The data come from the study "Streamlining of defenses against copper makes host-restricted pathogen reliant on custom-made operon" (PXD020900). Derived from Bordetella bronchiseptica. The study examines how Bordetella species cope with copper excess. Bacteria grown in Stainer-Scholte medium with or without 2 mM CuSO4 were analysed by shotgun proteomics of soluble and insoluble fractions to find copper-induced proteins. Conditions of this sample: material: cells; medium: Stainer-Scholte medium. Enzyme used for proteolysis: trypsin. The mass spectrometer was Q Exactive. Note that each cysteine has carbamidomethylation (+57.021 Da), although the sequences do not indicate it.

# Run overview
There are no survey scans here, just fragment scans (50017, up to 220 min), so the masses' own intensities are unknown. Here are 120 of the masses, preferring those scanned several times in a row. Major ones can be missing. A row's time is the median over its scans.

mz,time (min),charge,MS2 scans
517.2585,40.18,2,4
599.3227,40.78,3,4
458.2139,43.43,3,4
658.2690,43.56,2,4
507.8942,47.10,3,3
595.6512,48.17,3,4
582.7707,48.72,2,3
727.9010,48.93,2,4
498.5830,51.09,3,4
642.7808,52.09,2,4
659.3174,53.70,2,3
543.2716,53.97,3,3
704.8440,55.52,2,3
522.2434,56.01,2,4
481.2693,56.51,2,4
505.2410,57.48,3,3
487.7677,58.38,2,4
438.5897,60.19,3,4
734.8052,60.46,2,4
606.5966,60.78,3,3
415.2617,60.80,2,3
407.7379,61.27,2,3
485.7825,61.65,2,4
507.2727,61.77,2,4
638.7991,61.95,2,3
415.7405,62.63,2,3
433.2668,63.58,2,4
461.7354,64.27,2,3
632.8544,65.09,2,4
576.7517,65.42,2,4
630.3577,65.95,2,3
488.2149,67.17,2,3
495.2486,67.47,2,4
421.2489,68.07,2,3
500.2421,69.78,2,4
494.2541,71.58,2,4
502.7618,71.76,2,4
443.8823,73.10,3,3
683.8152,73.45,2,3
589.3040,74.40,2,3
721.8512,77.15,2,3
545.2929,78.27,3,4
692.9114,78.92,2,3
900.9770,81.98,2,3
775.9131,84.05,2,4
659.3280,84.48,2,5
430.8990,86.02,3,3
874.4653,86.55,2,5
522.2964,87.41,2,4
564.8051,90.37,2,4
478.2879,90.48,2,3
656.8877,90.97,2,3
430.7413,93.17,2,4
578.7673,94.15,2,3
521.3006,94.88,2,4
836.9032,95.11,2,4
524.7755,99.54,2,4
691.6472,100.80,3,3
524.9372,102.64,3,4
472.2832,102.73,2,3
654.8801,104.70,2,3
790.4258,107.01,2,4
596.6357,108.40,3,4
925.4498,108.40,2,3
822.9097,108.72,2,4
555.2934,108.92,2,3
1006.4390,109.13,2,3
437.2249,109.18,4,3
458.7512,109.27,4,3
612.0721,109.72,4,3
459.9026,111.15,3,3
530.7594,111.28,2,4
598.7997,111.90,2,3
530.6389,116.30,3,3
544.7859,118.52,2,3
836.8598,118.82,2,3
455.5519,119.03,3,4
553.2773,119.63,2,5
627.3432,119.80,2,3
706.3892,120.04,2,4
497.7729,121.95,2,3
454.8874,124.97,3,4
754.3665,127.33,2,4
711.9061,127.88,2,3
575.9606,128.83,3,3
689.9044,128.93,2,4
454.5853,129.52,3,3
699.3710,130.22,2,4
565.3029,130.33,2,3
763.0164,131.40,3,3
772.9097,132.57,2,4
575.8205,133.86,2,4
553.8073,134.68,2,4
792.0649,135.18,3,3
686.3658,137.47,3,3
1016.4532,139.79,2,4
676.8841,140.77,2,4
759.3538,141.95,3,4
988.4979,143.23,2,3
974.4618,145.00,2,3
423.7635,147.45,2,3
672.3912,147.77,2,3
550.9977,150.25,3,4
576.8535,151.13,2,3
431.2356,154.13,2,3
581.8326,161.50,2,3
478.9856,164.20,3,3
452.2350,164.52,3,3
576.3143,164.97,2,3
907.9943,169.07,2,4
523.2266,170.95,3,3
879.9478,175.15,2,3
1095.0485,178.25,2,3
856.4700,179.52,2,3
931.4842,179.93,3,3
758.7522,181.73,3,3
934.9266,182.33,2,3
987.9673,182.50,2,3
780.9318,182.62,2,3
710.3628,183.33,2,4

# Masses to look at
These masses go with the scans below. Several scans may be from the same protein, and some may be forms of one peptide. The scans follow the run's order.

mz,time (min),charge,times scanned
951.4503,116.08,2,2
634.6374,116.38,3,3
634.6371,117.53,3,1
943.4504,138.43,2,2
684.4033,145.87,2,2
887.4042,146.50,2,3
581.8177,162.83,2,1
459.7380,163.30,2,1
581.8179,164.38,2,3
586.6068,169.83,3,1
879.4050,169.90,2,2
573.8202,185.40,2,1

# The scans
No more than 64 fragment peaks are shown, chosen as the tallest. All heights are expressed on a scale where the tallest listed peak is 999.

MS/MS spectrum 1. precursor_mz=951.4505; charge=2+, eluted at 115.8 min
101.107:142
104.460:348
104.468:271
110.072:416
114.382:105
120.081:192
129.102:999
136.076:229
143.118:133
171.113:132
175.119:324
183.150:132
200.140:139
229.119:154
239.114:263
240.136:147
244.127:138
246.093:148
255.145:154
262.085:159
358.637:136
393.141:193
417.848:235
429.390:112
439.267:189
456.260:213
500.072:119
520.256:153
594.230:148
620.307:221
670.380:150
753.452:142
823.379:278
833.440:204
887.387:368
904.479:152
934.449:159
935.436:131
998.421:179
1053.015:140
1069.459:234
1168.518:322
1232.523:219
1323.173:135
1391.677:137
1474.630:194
Rank 1: KAVELEYAYAEDTM(+15.99)PR 0.99
Fragment ions:
101.107:142 [a1]
104.460:348 [n/a]
104.468:271 [n/a]
110.072:416 [n/a]
114.382:105 [n/a]
120.081:192 [n/a]
129.102:999 [n/a]
136.076:229 [imm(Y)]
143.118:133 [n/a]
171.113:132 [n/a]
175.119:324 [y1]
183.150:132 [n/a]
200.140:139 [b2]
229.119:154 [n/a]
239.114:263 [n/a]
240.136:147 [n/a]
244.127:138 [n/a]
246.093:148 [n/a]
255.145:154 [y2-NH3]
262.085:159 [n/a]
358.637:136 [n/a]
393.141:193 [n/a]
417.848:235 [n/a]
429.390:112 [n/a]
439.267:189 [n/a]
456.260:213 [n/a]
500.072:119 [n/a]
520.256:153 [y4]
594.230:148 [n/a]
620.307:221 [n/a]
670.380:150 [b6]
753.452:142 [n/a]
823.379:278 [n/a]
833.440:204 [b7]
887.387:368 [n/a]
904.479:152 [b8]
934.449:159 [n/a]
935.436:131 [n/a]
998.421:179 [y8]
1053.015:140 [n/a]
1069.459:234 [y9]
1168.518:322 [n/a]
1232.523:219 [y10]
1323.173:135 [n/a]
1391.677:137 [n/a]
1474.630:194 [n/a]

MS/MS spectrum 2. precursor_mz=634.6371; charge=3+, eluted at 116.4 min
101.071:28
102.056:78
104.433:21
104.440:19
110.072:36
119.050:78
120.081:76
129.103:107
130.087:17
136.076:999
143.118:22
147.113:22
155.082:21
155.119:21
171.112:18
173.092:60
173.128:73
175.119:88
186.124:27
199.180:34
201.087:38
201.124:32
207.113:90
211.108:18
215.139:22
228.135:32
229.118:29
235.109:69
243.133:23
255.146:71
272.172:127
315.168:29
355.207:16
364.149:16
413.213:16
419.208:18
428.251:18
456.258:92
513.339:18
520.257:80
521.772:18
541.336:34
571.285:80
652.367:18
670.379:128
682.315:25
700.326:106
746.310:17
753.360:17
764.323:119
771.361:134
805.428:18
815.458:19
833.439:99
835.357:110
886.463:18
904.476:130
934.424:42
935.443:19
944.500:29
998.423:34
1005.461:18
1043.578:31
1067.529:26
The same neutral mass as scan 1, in a different charge state. The peaks in common include that scan's b6, b7, b8, y1, y4 and y8.
Rank 1: KAVELEYAYAEDTM(+15.99)PR 0.99
Fragment ions:
101.071:28 [n/a]
102.056:78 [imm(E)]
104.433:21 [n/a]
104.440:19 [n/a]
110.072:36 [n/a]
119.050:78 [n/a]
120.081:76 [n/a]
129.103:107 [n/a]
130.087:17 [n/a]
136.076:999 [imm(Y)]
143.118:22 [AV-CO internal]
147.113:22 [n/a]
155.082:21 [n/a]
155.119:21 [n/a]
171.112:18 [AV internal]
173.092:60 [AE-CO internal]
173.128:73 [n/a]
175.119:88 [y1]
186.124:27 [n/a]
199.180:34 [n/a]
201.087:38 [AE internal]
201.124:32 [VE-CO internal]
207.113:90 [YA-CO internal]
211.108:18 [VE-H2O internal]
215.139:22 [EL-CO internal]
228.135:32 [n/a]
229.118:29 [VE internal]
235.109:69 [YA internal]
243.133:23 [EL internal]
255.146:71 [y2-NH3]
272.172:127 [y2]
315.168:29 [n/a]
355.207:16 [y3-CH4SO]
364.149:16 [EYA internal]
413.213:16 [n/a]
419.208:18 [y3]
428.251:18 [b4]
456.258:92 [y4-CH4SO]
513.339:18 [a5]
520.257:80 [y4]
521.772:18 [n/a]
541.336:34 [b5]
571.285:80 [y5-CH4SO]
652.367:18 [b6-H2O]
670.379:128 [b6]
682.315:25 [n/a]
700.326:106 [y6-CH4SO]
746.310:17 [y6-H2O]
753.360:17 [n/a]
764.323:119 [y6]
771.361:134 [y7-CH4SO]
805.428:18 [n/a]
815.458:19 [n/a]
833.439:99 [b7]
835.357:110 [y7]
886.463:18 [b8-H2O]
904.476:130 [b8]
934.424:42 [y8-CH4SO]
935.443:19 [n/a]
944.500:29 [n/a]
998.423:34 [y8]
1005.461:18 [y9-CH4SO]
1043.578:31 [n/a]
1067.529:26 [b9]

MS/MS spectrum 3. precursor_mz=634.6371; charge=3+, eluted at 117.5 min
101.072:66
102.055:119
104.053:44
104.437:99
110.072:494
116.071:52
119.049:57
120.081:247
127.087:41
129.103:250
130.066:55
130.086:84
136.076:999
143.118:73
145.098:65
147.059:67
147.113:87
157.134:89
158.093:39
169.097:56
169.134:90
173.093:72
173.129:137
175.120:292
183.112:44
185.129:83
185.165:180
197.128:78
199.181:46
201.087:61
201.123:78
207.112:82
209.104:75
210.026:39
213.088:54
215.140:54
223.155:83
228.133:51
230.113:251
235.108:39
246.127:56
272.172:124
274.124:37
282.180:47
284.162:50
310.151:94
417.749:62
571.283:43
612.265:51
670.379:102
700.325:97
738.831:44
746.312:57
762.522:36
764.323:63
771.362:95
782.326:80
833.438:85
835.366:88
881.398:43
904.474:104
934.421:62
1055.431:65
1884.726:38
The same precursor as scan 2. Shared peaks include that scan's b6, b7, b8, y1, y2, y6 and y7.
Rank 1: KAVELEYAYAEDTM(+15.99)PR 0.90
Fragment ions:
101.072:66 [n/a]
102.055:119 [imm(E)]
104.053:44 [imm(M)]
104.437:99 [n/a]
110.072:494 [n/a]
116.071:52 [n/a]
119.049:57 [n/a]
120.081:247 [n/a]
127.087:41 [n/a]
129.103:250 [n/a]
130.066:55 [n/a]
130.086:84 [n/a]
136.076:999 [imm(Y)]
143.118:73 [n/a]
145.098:65 [n/a]
147.059:67 [n/a]
147.113:87 [n/a]
157.134:89 [n/a]
158.093:39 [y1-NH3]
169.097:56 [n/a]
169.134:90 [n/a]
173.093:72 [n/a]
173.129:137 [n/a]
175.120:292 [y1]
183.112:44 [b2-NH3]
185.129:83 [n/a]
185.165:180 [n/a]
197.128:78 [n/a]
199.181:46 [n/a]
201.087:61 [n/a]
201.123:78 [n/a]
207.112:82 [n/a]
209.104:75 [n/a]
210.026:39 [n/a]
213.088:54 [n/a]
215.140:54 [n/a]
223.155:83 [n/a]
228.133:51 [n/a]
230.113:251 [n/a]
235.108:39 [n/a]
246.127:56 [n/a]
272.172:124 [y2]
274.124:37 [n/a]
282.180:47 [b3-NH3]
284.162:50 [n/a]
310.151:94 [n/a]
417.749:62 [n/a]
571.283:43 [y5-CH4SO]
612.265:51 [n/a]
670.379:102 [b6]
700.325:97 [y6-CH4SO]
738.831:44 [n/a]
746.312:57 [y6-H2O]
762.522:36 [n/a]
764.323:63 [y6]
771.362:95 [y7-CH4SO]
782.326:80 [n/a]
833.438:85 [b7]
835.366:88 [y7]
881.398:43 [n/a]
904.474:104 [b8]
934.421:62 [n/a]
1055.431:65 [n/a]
1884.726:38 [n/a]

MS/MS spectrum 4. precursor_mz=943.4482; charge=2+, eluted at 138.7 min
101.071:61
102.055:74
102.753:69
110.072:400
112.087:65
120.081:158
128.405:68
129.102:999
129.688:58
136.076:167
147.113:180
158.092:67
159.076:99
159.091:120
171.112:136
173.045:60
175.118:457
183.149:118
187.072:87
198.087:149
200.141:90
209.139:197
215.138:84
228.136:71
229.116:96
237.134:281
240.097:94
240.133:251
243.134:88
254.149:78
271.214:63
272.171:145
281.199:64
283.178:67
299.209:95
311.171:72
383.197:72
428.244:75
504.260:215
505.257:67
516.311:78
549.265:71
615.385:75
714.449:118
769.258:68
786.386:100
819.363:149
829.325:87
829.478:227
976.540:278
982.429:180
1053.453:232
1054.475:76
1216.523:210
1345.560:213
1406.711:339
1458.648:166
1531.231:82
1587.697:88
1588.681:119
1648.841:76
Relative to scan 1, the neutral mass is about 16.00 Da lighter. The peaks in common include that scan's b2 and y1. Moved by the same mass: scan 1's y4 to 504.260, y8 to 982.429, y9 to 1053.453, y10 to 1216.523.
Rank 1: KAVELEYAYAEDTMPR 0.90
Fragment ions:
101.071:61 [n/a]
102.055:74 [imm(E)]
102.753:69 [n/a]
110.072:400 [n/a]
112.087:65 [imm(R-NH3)]
120.081:158 [n/a]
128.405:68 [n/a]
129.102:999 [n/a]
129.688:58 [n/a]
136.076:167 [imm(Y)]
147.113:180 [n/a]
158.092:67 [y1-NH3]
159.076:99 [n/a]
159.091:120 [n/a]
171.112:136 [n/a]
173.045:60 [n/a]
175.118:457 [y1]
183.149:118 [n/a]
187.072:87 [n/a]
198.087:149 [n/a]
200.141:90 [b2]
209.139:197 [n/a]
215.138:84 [n/a]
228.136:71 [n/a]
229.116:96 [n/a]
237.134:281 [n/a]
240.097:94 [n/a]
240.133:251 [n/a]
243.134:88 [n/a]
254.149:78 [n/a]
271.214:63 [a3]
272.171:145 [y2]
281.199:64 [b3-H2O]
283.178:67 [n/a]
299.209:95 [b3]
311.171:72 [n/a]
383.197:72 [n/a]
428.244:75 [b4]
504.260:215 [y4]
505.257:67 [n/a]
516.311:78 [n/a]
549.265:71 [n/a]
615.385:75 [n/a]
714.449:118 [n/a]
769.258:68 [n/a]
786.386:100 [n/a]
819.363:149 [y7]
829.325:87 [n/a]
829.478:227 [n/a]
976.540:278 [n/a]
982.429:180 [y8]
1053.453:232 [y9]
1054.475:76 [n/a]
1216.523:210 [y10]
1345.560:213 [y11]
1406.711:339 [n/a]
1458.648:166 [y12]
1531.231:82 [n/a]
1587.697:88 [y13]
1588.681:119 [n/a]
1648.841:76 [n/a]

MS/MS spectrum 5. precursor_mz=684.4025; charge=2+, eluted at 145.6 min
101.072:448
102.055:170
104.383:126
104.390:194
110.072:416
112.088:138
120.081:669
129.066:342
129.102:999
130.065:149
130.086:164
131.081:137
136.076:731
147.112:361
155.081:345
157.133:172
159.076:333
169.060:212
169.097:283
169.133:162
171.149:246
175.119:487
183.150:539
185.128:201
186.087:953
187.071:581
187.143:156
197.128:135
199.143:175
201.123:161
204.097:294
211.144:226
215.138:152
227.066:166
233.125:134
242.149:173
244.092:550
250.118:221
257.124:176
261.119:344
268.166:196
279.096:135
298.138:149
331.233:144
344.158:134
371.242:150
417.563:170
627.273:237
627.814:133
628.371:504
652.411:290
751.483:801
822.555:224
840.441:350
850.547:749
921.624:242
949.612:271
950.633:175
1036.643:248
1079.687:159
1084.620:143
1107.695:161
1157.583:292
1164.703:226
Rank 1: TLRPALVVVSAGQG 0.99
Fragment ions:
101.072:448 [imm(Q)]
102.055:170 [n/a]
104.383:126 [n/a]
104.390:194 [n/a]
110.072:416 [n/a]
112.088:138 [imm(R-NH3)]
120.081:669 [n/a]
129.066:342 [n/a]
129.102:999 [n/a]
130.065:149 [n/a]
130.086:164 [n/a]
131.081:137 [n/a]
136.076:731 [n/a]
147.112:361 [n/a]
155.081:345 [n/a]
157.133:172 [n/a]
159.076:333 [n/a]
169.060:212 [n/a]
169.097:283 [n/a]
169.133:162 [n/a]
171.149:246 [n/a]
175.119:487 [n/a]
183.150:539 [n/a]
185.128:201 [n/a]
186.087:953 [y2-H2O]
187.071:581 [y2-NH3]
187.143:156 [a2]
197.128:135 [b2-H2O]
199.143:175 [n/a]
201.123:161 [n/a]
204.097:294 [y2]
211.144:226 [n/a]
215.138:152 [b2]
227.066:166 [n/a]
233.125:134 [n/a]
242.149:173 [n/a]
244.092:550 [y3-NH3]
250.118:221 [n/a]
257.124:176 [AGQ internal]
261.119:344 [y3]
268.166:196 [n/a]
279.096:135 [n/a]
298.138:149 [n/a]
331.233:144 [n/a]
344.158:134 [SAGQ internal]
371.242:150 [b3]
417.563:170 [n/a]
627.273:237 [n/a]
627.814:133 [n/a]
628.371:504 [n/a]
652.411:290 [b6]
751.483:801 [b7]
822.555:224 [a8]
840.441:350 [n/a]
850.547:749 [b8]
921.624:242 [a9]
949.612:271 [b9]
950.633:175 [n/a]
1036.643:248 [b10]
1079.687:159 [a11]
1084.620:143 [n/a]
1107.695:161 [b11]
1157.583:292 [n/a]
1164.703:226 [b12]

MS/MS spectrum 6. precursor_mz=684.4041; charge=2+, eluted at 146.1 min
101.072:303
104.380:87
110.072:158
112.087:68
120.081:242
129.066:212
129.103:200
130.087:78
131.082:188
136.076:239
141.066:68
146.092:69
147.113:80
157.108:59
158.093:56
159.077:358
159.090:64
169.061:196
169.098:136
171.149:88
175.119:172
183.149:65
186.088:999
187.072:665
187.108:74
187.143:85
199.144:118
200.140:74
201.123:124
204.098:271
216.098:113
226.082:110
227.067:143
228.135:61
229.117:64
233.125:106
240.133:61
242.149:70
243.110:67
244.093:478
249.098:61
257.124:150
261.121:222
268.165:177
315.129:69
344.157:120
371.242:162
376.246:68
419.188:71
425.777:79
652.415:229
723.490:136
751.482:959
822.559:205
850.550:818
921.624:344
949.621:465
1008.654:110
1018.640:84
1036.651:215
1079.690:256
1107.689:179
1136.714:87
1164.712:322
Same precursor as scan 5. Recurring here: scan 5's b7, b8, b9, b10, b11, b12, y2 and y3.
Rank 1: TLRPALVVVSAGQG 0.99
Fragment ions:
101.072:303 [imm(Q)]
104.380:87 [n/a]
110.072:158 [n/a]
112.087:68 [imm(R-NH3)]
120.081:242 [n/a]
129.066:212 [AG internal]
129.103:200 [n/a]
130.087:78 [n/a]
131.082:188 [SA-CO internal]
136.076:239 [n/a]
141.066:68 [SA-H2O internal]
146.092:69 [n/a]
147.113:80 [n/a]
157.108:59 [n/a]
158.093:56 [n/a]
159.077:358 [SA internal]
159.090:64 [n/a]
169.061:196 [n/a]
169.098:136 [PA internal]
171.149:88 [VV-CO internal]
175.119:172 [n/a]
183.149:65 [n/a]
186.088:999 [y2-H2O]
187.072:665 [y2-NH3]
187.108:74 [VS internal]
187.143:85 [a2]
199.144:118 [VV internal]
200.140:74 [n/a]
201.123:124 [n/a]
204.098:271 [y2]
216.098:113 [SAG internal]
226.082:110 [n/a]
227.067:143 [n/a]
228.135:61 [n/a]
229.117:64 [n/a]
233.125:106 [n/a]
240.133:61 [n/a]
242.149:70 [n/a]
243.110:67 [y3-H2O]
244.093:478 [y3-NH3]
249.098:61 [n/a]
257.124:150 [AGQ internal]
261.121:222 [y3]
268.165:177 [n/a]
315.129:69 [y4-NH3]
344.157:120 [SAGQ internal]
371.242:162 [b3]
376.246:68 [b7²⁺]
419.188:71 [y5]
425.777:79 [b8²⁺]
652.415:229 [b6]
723.490:136 [a7]
751.482:959 [b7]
822.559:205 [a8]
850.550:818 [b8]
921.624:344 [a9]
949.621:465 [b9]
1008.654:110 [a10]
1018.640:84 [b10-H2O]
1036.651:215 [b10]
1079.690:256 [a11]
1107.689:179 [b11]
1136.714:87 [a12]
1164.712:322 [b12]

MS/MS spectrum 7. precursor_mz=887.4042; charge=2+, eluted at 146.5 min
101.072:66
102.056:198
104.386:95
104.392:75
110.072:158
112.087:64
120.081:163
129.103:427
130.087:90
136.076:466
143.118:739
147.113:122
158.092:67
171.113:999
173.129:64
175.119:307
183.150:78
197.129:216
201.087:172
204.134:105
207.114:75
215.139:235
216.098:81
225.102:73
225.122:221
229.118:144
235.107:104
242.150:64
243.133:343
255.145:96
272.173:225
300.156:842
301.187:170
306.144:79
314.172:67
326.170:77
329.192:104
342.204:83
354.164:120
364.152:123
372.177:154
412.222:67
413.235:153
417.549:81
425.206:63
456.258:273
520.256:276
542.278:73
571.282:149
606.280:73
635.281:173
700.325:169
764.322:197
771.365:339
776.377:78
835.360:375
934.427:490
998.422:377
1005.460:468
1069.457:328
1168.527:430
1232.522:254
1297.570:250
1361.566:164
Against scan 1, this peptide measures about 128.09 Da lighter. Recurring here: scan 1's y1, y4, y8, y9 and y10. Shifted by that mass: scan 1's b6 to 542.278 (b5 here), b8 to 776.377 (b7 here).
Rank 1: AVELEYAYAEDTM(+15.99)PR 0.99
Fragment ions:
101.072:66 [n/a]
102.056:198 [imm(E)]
104.386:95 [n/a]
104.392:75 [n/a]
110.072:158 [n/a]
112.087:64 [imm(R-NH3)]
120.081:163 [n/a]
129.103:427 [n/a]
130.087:90 [n/a]
136.076:466 [imm(Y)]
143.118:739 [a2]
147.113:122 [n/a]
158.092:67 [y1-NH3]
171.113:999 [b2]
173.129:64 [n/a]
175.119:307 [y1]
183.150:78 [n/a]
197.129:216 [n/a]
201.087:172 [AE internal]
204.134:105 [n/a]
207.114:75 [YA-CO internal]
215.139:235 [EL-CO internal]
216.098:81 [n/a]
225.102:73 [n/a]
225.122:221 [EL-H2O internal]
229.118:144 [VE internal]
235.107:104 [YA internal]
242.150:64 [n/a]
243.133:343 [EL internal]
255.145:96 [y2-NH3]
272.173:225 [y2]
300.156:842 [b3]
301.187:170 [n/a]
306.144:79 [AYA internal]
314.172:67 [n/a]
326.170:77 [n/a]
329.192:104 [n/a]
342.204:83 [VEL internal]
354.164:120 [ELE-H2O internal]
364.152:123 [EYA internal]
372.177:154 [ELE internal]
412.222:67 [n/a]
413.235:153 [b4]
417.549:81 [n/a]
425.206:63 [n/a]
456.258:273 [y4-CH4SO]
520.256:276 [y4]
542.278:73 [b5]
571.282:149 [y5-CH4SO]
606.280:73 [n/a]
635.281:173 [y5]
700.325:169 [y6-CH4SO]
764.322:197 [y6]
771.365:339 [y7-CH4SO]
776.377:78 [b7]
835.360:375 [y7]
934.427:490 [y8-CH4SO]
998.422:377 [y8]
1005.460:468 [y9-CH4SO]
1069.457:328 [y9]
1168.527:430 [y10-CH4SO]
1232.522:254 [y10]
1297.570:250 [y11-CH4SO]
1361.566:164 [y11]

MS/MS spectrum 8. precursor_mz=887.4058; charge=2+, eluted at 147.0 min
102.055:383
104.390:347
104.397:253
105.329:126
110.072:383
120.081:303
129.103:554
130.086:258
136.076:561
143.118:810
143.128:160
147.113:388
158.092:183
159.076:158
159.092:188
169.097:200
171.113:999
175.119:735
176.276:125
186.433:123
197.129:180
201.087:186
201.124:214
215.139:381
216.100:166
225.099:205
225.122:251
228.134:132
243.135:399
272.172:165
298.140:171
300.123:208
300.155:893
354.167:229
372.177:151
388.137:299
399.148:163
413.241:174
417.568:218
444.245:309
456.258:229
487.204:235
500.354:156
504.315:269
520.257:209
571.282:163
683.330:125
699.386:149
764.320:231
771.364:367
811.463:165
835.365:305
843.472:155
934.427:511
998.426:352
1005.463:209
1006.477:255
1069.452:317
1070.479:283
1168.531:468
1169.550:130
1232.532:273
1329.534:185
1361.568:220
Same precursor as scan 7. Shared peaks include that scan's y2, y4, y6, y7, y8, y9, y10 and y11.
Rank 1: AVELEYAYAEDTM(+15.99)PR 0.99
Fragment ions:
102.055:383 [imm(E)]
104.390:347 [n/a]
104.397:253 [n/a]
105.329:126 [n/a]
110.072:383 [n/a]
120.081:303 [n/a]
129.103:554 [n/a]
130.086:258 [n/a]
136.076:561 [imm(Y)]
143.118:810 [a2]
143.128:160 [n/a]
147.113:388 [n/a]
158.092:183 [y1-NH3]
159.076:158 [n/a]
159.092:188 [n/a]
169.097:200 [n/a]
171.113:999 [b2]
175.119:735 [y1]
176.276:125 [n/a]
186.433:123 [n/a]
197.129:180 [n/a]
201.087:186 [n/a]
201.124:214 [n/a]
215.139:381 [n/a]
216.100:166 [n/a]
225.099:205 [n/a]
225.122:251 [n/a]
228.134:132 [n/a]
243.135:399 [n/a]
272.172:165 [y2]
298.140:171 [n/a]
300.123:208 [n/a]
300.155:893 [b3]
354.167:229 [ELE-H2O internal]
372.177:151 [ELE internal]
388.137:299 [n/a]
399.148:163 [n/a]
413.241:174 [b4]
417.568:218 [n/a]
444.245:309 [n/a]
456.258:229 [y4-CH4SO]
487.204:235 [n/a]
500.354:156 [n/a]
504.315:269 [n/a]
520.257:209 [y4]
571.282:163 [y5-CH4SO]
683.330:125 [n/a]
699.386:149 [n/a]
764.320:231 [y6]
771.364:367 [y7-CH4SO]
811.463:165 [n/a]
835.365:305 [y7]
843.472:155 [n/a]
934.427:511 [y8-CH4SO]
998.426:352 [y8]
1005.463:209 [y9-CH4SO]
1006.477:255 [n/a]
1069.452:317 [y9]
1070.479:283 [n/a]
1168.531:468 [y10-CH4SO]
1169.550:130 [n/a]
1232.532:273 [y10]
1329.534:185 [n/a]
1361.568:220 [y11]

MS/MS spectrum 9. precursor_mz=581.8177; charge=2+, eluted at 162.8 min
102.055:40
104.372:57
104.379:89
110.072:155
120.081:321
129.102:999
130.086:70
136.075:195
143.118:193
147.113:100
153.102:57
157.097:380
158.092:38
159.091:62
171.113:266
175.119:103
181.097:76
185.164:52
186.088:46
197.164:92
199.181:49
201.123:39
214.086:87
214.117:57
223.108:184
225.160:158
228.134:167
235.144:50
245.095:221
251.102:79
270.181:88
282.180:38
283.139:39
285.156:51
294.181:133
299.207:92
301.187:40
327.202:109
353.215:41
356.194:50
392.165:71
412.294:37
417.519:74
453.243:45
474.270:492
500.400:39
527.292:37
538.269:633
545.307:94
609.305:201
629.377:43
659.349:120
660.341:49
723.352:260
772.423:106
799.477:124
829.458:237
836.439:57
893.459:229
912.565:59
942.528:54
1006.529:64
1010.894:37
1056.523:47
Rank 1: GVLGLNAPM(+15.99)FK 0.99
Fragment ions:
102.055:40 [n/a]
104.372:57 [n/a]
104.379:89 [n/a]
110.072:155 [n/a]
120.081:321 [imm(F)]
129.102:999 [a2]
130.086:70 [y1-NH3]
136.075:195 [n/a]
143.118:193 [LG-CO internal]
147.113:100 [y1]
153.102:57 [n/a]
157.097:380 [b2]
158.092:38 [NA-CO internal]
159.091:62 [n/a]
171.113:266 [LG internal]
175.119:103 [n/a]
181.097:76 [n/a]
185.164:52 [n/a]
186.088:46 [NA internal]
197.164:92 [n/a]
199.181:49 [n/a]
201.123:39 [n/a]
214.086:87 [n/a]
214.117:57 [n/a]
223.108:184 [n/a]
225.160:158 [n/a]
228.134:167 [LN internal]
235.144:50 [n/a]
245.095:221 [PM(+15.99) internal]
251.102:79 [n/a]
270.181:88 [b3]
282.180:38 [n/a]
283.139:39 [NAP internal]
285.156:51 [GLN internal]
294.181:133 [y2]
299.207:92 [a4]
301.187:40 [n/a]
327.202:109 [b4]
353.215:41 [n/a]
356.194:50 [GLNA internal]
392.165:71 [PM(+15.99)F internal]
412.294:37 [n/a]
417.519:74 [n/a]
453.243:45 [n/a]
474.270:492 [y4-CH4SO]
500.400:39 [n/a]
527.292:37 [n/a]
538.269:633 [y4]
545.307:94 [y5-CH4SO]
609.305:201 [y5]
629.377:43 [n/a]
659.349:120 [y6-CH4SO]
660.341:49 [n/a]
723.352:260 [y6]
772.423:106 [n/a]
799.477:124 [n/a]
829.458:237 [y8-CH4SO]
836.439:57 [y7]
893.459:229 [y8]
912.565:59 [n/a]
942.528:54 [n/a]
1006.529:64 [y9]
1010.894:37 [n/a]
1056.523:47 [n/a]

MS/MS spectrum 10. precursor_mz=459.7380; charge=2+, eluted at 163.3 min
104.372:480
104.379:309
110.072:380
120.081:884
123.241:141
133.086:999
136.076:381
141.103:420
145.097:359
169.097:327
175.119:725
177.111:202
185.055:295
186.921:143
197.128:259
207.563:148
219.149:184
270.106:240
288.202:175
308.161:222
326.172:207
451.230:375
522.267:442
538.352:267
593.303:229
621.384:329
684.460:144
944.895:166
Rank 1: (-17.03)-QLTAAFER 0.99
Fragment ions:
104.372:480 [n/a]
104.379:309 [n/a]
110.072:380 [n/a]
120.081:884 [imm(F)]
123.241:141 [n/a]
133.086:999 [n/a]
136.076:381 [n/a]
141.103:420 [n/a]
145.097:359 [n/a]
169.097:327 [n/a]
175.119:725 [y1]
177.111:202 [n/a]
185.055:295 [n/a]
186.921:143 [n/a]
197.128:259 [a2]
207.563:148 [n/a]
219.149:184 [n/a]
270.106:240 [n/a]
288.202:175 [n/a]
308.161:222 [b3-H2O]
326.172:207 [b3]
451.230:375 [y3]
522.267:442 [y4]
538.352:267 [n/a]
593.303:229 [y5]
621.384:329 [n/a]
684.460:144 [n/a]
944.895:166 [n/a]

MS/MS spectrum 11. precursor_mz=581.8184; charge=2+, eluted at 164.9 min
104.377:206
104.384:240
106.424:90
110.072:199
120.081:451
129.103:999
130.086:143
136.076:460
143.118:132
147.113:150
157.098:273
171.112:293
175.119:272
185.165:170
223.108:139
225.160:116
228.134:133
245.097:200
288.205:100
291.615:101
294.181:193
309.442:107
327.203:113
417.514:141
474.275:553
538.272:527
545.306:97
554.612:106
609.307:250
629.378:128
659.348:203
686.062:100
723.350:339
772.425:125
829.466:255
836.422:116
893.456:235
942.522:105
Same precursor as scan 9, but 2 min later. Recurring here: scan 9's b2, b4, y1, y2, y4, y5, y6 and y8.
Rank 1: GVLGLNAPM(+15.99)FK 0.99
Fragment ions:
104.377:206 [n/a]
104.384:240 [n/a]
106.424:90 [n/a]
110.072:199 [n/a]
120.081:451 [imm(F)]
129.103:999 [a2]
130.086:143 [y1-NH3]
136.076:460 [n/a]
143.118:132 [LG-CO internal]
147.113:150 [y1]
157.098:273 [b2]
171.112:293 [LG internal]
175.119:272 [n/a]
185.165:170 [n/a]
223.108:139 [n/a]
225.160:116 [n/a]
228.134:133 [LN internal]
245.097:200 [PM(+15.99) internal]
288.205:100 [n/a]
291.615:101 [n/a]
294.181:193 [y2]
309.442:107 [n/a]
327.203:113 [b4]
417.514:141 [n/a]
474.275:553 [y4-CH4SO]
538.272:527 [y4]
545.306:97 [y5-CH4SO]
554.612:106 [n/a]
609.307:250 [y5]
629.378:128 [n/a]
659.348:203 [y6-CH4SO]
686.062:100 [n/a]
723.350:339 [y6]
772.425:125 [n/a]
829.466:255 [n/a]
836.422:116 [n/a]
893.456:235 [y8]
942.522:105 [n/a]

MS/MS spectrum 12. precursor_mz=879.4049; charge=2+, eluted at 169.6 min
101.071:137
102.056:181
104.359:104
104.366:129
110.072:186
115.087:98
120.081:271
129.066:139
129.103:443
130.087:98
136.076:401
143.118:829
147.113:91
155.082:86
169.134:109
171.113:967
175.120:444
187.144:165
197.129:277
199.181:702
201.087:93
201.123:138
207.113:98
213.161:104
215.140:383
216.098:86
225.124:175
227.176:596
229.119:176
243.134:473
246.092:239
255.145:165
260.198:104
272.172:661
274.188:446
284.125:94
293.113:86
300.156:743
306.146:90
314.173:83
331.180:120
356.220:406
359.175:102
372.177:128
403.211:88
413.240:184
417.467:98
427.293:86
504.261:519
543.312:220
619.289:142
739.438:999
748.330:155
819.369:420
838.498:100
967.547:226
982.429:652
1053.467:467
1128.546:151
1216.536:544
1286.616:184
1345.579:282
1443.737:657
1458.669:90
Against scan 7, the neutral mass is about 16.00 Da lighter. Recurring here: that scan's b2, b3, b4, y1 and y2. Moved by the same mass: scan 7's y4 to 504.261, y5 to 619.289, y6 to 748.330, y7 to 819.369, y8 to 982.429.
Rank 1: AVELEYAYAEDTMPR 0.99
Fragment ions:
101.071:137 [n/a]
102.056:181 [imm(E)]
104.359:104 [n/a]
104.366:129 [n/a]
110.072:186 [n/a]
115.087:98 [n/a]
120.081:271 [n/a]
129.066:139 [n/a]
129.103:443 [n/a]
130.087:98 [n/a]
136.076:401 [imm(Y)]
143.118:829 [a2]
147.113:91 [n/a]
155.082:86 [n/a]
169.134:109 [n/a]
171.113:967 [b2]
175.120:444 [y1]
187.144:165 [n/a]
197.129:277 [n/a]
199.181:702 [n/a]
201.087:93 [AE internal]
201.123:138 [VE-CO internal]
207.113:98 [n/a]
213.161:104 [n/a]
215.140:383 [EL-CO internal]
216.098:86 [n/a]
225.124:175 [EL-H2O internal]
227.176:596 [n/a]
229.119:176 [VE internal]
243.134:473 [EL internal]
246.092:239 [n/a]
255.145:165 [y2-NH3]
260.198:104 [n/a]
272.172:661 [y2]
274.188:446 [n/a]
284.125:94 [n/a]
293.113:86 [EY internal]
300.156:743 [b3]
306.146:90 [AYA internal]
314.173:83 [n/a]
331.180:120 [n/a]
356.220:406 [n/a]
359.175:102 [n/a]
372.177:128 [ELE internal]
403.211:88 [y3]
413.240:184 [b4]
417.467:98 [n/a]
427.293:86 [n/a]
504.261:519 [y4]
543.312:220 [n/a]
619.289:142 [y5]
739.438:999 [n/a]
748.330:155 [y6]
819.369:420 [y7]
838.498:100 [n/a]
967.547:226 [n/a]
982.429:652 [y8]
1053.467:467 [y9]
1128.546:151 [n/a]
1216.536:544 [y10]
1286.616:184 [n/a]
1345.579:282 [y11]
1443.737:657 [n/a]
1458.669:90 [y12]

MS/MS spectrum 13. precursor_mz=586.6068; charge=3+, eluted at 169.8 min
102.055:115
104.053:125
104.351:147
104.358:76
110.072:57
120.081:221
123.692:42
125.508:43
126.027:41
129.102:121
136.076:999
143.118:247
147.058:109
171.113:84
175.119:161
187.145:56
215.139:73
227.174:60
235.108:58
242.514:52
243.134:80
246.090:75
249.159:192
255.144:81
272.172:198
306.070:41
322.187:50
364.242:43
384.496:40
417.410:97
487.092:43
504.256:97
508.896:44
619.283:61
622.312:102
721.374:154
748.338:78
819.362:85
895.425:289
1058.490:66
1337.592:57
The same neutral mass as scan 12, at another charge and at about the same time. Shared peaks include scan 12's b2, y1, y2, y4, y5, y6 and y7.
Rank 1: AVELEYAYAEDTMPR 0.99
Fragment ions:
102.055:115 [imm(E)]
104.053:125 [imm(M)]
104.351:147 [n/a]
104.358:76 [n/a]
110.072:57 [n/a]
120.081:221 [n/a]
123.692:42 [n/a]
125.508:43 [n/a]
126.027:41 [n/a]
129.102:121 [n/a]
136.076:999 [imm(Y)]
143.118:247 [a2]
147.058:109 [n/a]
171.113:84 [b2]
175.119:161 [y1]
187.145:56 [n/a]
215.139:73 [EL-CO internal]
227.174:60 [n/a]
235.108:58 [YA internal]
242.514:52 [n/a]
243.134:80 [EL internal]
246.090:75 [n/a]
249.159:192 [n/a]
255.144:81 [y2-NH3]
272.172:198 [y2]
306.070:41 [n/a]
322.187:50 [n/a]
364.242:43 [n/a]
384.496:40 [n/a]
417.410:97 [n/a]
487.092:43 [n/a]
504.256:97 [y4]
508.896:44 [n/a]
619.283:61 [y5]
622.312:102 [n/a]
721.374:154 [n/a]
748.338:78 [y6]
819.362:85 [y7]
895.425:289 [n/a]
1058.490:66 [n/a]
1337.592:57 [b12-H2O]

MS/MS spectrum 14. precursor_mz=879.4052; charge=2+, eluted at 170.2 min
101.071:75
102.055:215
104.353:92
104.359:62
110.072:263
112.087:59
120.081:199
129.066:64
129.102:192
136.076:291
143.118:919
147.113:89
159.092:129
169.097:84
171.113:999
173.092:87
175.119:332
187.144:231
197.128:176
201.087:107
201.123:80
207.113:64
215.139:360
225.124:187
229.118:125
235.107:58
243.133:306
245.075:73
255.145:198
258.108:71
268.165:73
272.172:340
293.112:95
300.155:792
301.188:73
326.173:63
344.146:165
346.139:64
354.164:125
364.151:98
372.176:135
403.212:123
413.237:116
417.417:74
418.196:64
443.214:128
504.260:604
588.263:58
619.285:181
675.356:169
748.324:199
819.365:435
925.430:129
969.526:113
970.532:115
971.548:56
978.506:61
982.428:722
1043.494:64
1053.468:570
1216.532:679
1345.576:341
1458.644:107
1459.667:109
Same precursor as scan 12. The peaks in common include that scan's y5, y6, y7, y8, y9, y10, y11 and y12.
Rank 1: AVELEYAYAEDTMPR 0.99
Fragment ions:
101.071:75 [n/a]
102.055:215 [imm(E)]
104.353:92 [n/a]
104.359:62 [n/a]
110.072:263 [n/a]
112.087:59 [imm(R-NH3)]
120.081:199 [n/a]
129.066:64 [n/a]
129.102:192 [n/a]
136.076:291 [imm(Y)]
143.118:919 [a2]
147.113:89 [n/a]
159.092:129 [n/a]
169.097:84 [n/a]
171.113:999 [b2]
173.092:87 [AE-CO internal]
175.119:332 [y1]
187.144:231 [n/a]
197.128:176 [n/a]
201.087:107 [AE internal]
201.123:80 [VE-CO internal]
207.113:64 [YA-CO internal]
215.139:360 [EL-CO internal]
225.124:187 [EL-H2O internal]
229.118:125 [VE internal]
235.107:58 [YA internal]
243.133:306 [EL internal]
245.075:73 [ED internal]
255.145:198 [y2-NH3]
258.108:71 [n/a]
268.165:73 [n/a]
272.172:340 [y2]
293.112:95 [EY internal]
300.155:792 [b3]
301.188:73 [n/a]
326.173:63 [n/a]
344.146:165 [n/a]
346.139:64 [EYA-H2O internal]
354.164:125 [ELE-H2O internal]
364.151:98 [EYA internal]
372.176:135 [ELE internal]
403.212:123 [y3]
413.237:116 [b4]
417.417:74 [n/a]
418.196:64 [n/a]
443.214:128 [n/a]
504.260:604 [y4]
588.263:58 [n/a]
619.285:181 [y5]
675.356:169 [n/a]
748.324:199 [y6]
819.365:435 [y7]
925.430:129 [n/a]
969.526:113 [n/a]
970.532:115 [n/a]
971.548:56 [n/a]
978.506:61 [n/a]
982.428:722 [y8]
1043.494:64 [n/a]
1053.468:570 [y9]
1216.532:679 [y10]
1345.576:341 [y11]
1458.644:107 [y12]
1459.667:109 [n/a]

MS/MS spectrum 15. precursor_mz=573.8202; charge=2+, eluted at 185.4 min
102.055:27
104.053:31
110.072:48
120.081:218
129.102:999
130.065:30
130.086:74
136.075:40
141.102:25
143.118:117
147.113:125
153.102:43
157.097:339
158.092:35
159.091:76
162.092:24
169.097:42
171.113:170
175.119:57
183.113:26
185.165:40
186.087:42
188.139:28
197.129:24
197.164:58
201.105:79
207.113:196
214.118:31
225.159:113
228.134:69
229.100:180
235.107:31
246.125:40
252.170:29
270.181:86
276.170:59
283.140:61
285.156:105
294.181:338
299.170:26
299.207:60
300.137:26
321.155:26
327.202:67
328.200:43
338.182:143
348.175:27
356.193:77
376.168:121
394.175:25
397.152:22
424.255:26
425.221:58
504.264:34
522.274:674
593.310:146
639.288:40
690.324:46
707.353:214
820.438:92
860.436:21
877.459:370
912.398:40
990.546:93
Compared with scan 9, the neutral mass is about 15.99 Da lighter. Recurring here: scan 9's b2, b3, b4, y1 and y2. Shifted by that mass: that scan's y4 to 522.274, y5 to 593.310, y6 to 707.353, y7 to 820.438, y8 to 877.459.
Rank 1: GVLGLNAPMFK 0.99
Fragment ions:
102.055:27 [n/a]
104.053:31 [imm(M)]
110.072:48 [n/a]
120.081:218 [imm(F)]
129.102:999 [a2]
130.065:30 [n/a]
130.086:74 [y1-NH3]
136.075:40 [n/a]
141.102:25 [AP-CO internal]
143.118:117 [LG-CO internal]
147.113:125 [y1]
153.102:43 [n/a]
157.097:339 [b2]
158.092:35 [NA-CO internal]
159.091:76 [n/a]
162.092:24 [n/a]
169.097:42 [AP internal]
171.113:170 [LG internal]
175.119:57 [n/a]
183.113:26 [n/a]
185.165:40 [n/a]
186.087:42 [NA internal]
188.139:28 [n/a]
197.129:24 [n/a]
197.164:58 [n/a]
201.105:79 [PM-CO internal]
207.113:196 [n/a]
214.118:31 [n/a]
225.159:113 [n/a]
228.134:69 [LN internal]
229.100:180 [PM internal]
235.107:31 [n/a]
246.125:40 [n/a]
252.170:29 [b3-H2O]
270.181:86 [b3]
276.170:59 [y2-H2O]
283.140:61 [NAP internal]
285.156:105 [GLN internal]
294.181:338 [y2]
299.170:26 [LNA internal]
299.207:60 [a4]
300.137:26 [APM internal]
321.155:26 [n/a]
327.202:67 [b4]
328.200:43 [n/a]
338.182:143 [n/a]
348.175:27 [n/a]
356.193:77 [GLNA internal]
376.168:121 [PMF internal]
394.175:25 [n/a]
397.152:22 [n/a]
424.255:26 [n/a]
425.221:58 [y3]
504.264:34 [y4-H2O]
522.274:674 [y4]
593.310:146 [y5]
639.288:40 [n/a]
690.324:46 [y6-NH3]
707.353:214 [y6]
820.438:92 [y7]
860.436:21 [y8-NH3]
877.459:370 [y8]
912.398:40 [n/a]
990.546:93 [y9]

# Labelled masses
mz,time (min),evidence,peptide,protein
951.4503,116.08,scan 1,KAVELEYAYAEDTM(+15.99)PR,Ribonucleoside-diphosphate reductase subunit beta (A0ABR4RJ56)
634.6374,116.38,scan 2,KAVELEYAYAEDTM(+15.99)PR,Ribonucleoside-diphosphate reductase subunit beta (A0ABR4RJ56)
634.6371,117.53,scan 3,KAVELEYAYAEDTM(+15.99)PR,Ribonucleoside-diphosphate reductase subunit beta (A0ABR4RJ56)
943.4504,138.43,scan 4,KAVELEYAYAEDTMPR,Ribonucleoside-diphosphate reductase subunit beta (A0ABR4RJ56)
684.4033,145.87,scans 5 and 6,TLRPALVVVSAGQG,grpE
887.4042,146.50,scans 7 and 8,AVELEYAYAEDTM(+15.99)PR,Ribonucleoside-diphosphate reductase subunit beta (A0ABR4RJ56)
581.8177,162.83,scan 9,GVLGLNAPM(+15.99)FK,Ribonucleoside-diphosphate reductase subunit beta (A0ABR4RJ56)
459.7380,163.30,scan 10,(-17.03)-QLTAAFER,grpE
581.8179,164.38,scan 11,GVLGLNAPM(+15.99)FK,Ribonucleoside-diphosphate reductase subunit beta (A0ABR4RJ56)
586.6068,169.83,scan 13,AVELEYAYAEDTMPR,Ribonucleoside-diphosphate reductase subunit beta (A0ABR4RJ56)
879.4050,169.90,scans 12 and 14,AVELEYAYAEDTMPR,Ribonucleoside-diphosphate reductase subunit beta (A0ABR4RJ56)
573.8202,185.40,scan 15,GVLGLNAPMFK,Ribonucleoside-diphosphate reductase subunit beta (A0ABR4RJ56)

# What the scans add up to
- Scans 1, 2, 3, 4, 7, 8, 9, 11, 12, 13, 14 and 15: 3 peptides of Ribonucleoside-diphosphate reductase subunit beta (L490_4200, A0ABR4RJ56). These scans cover residues 313-339 of its 398 residues.
- Scans 5, 6 and 10: 2 peptides of Protein GrpE (grpE, Q7WGI2). These scans cover residues 116-123 and 171-184 of its 184 residues.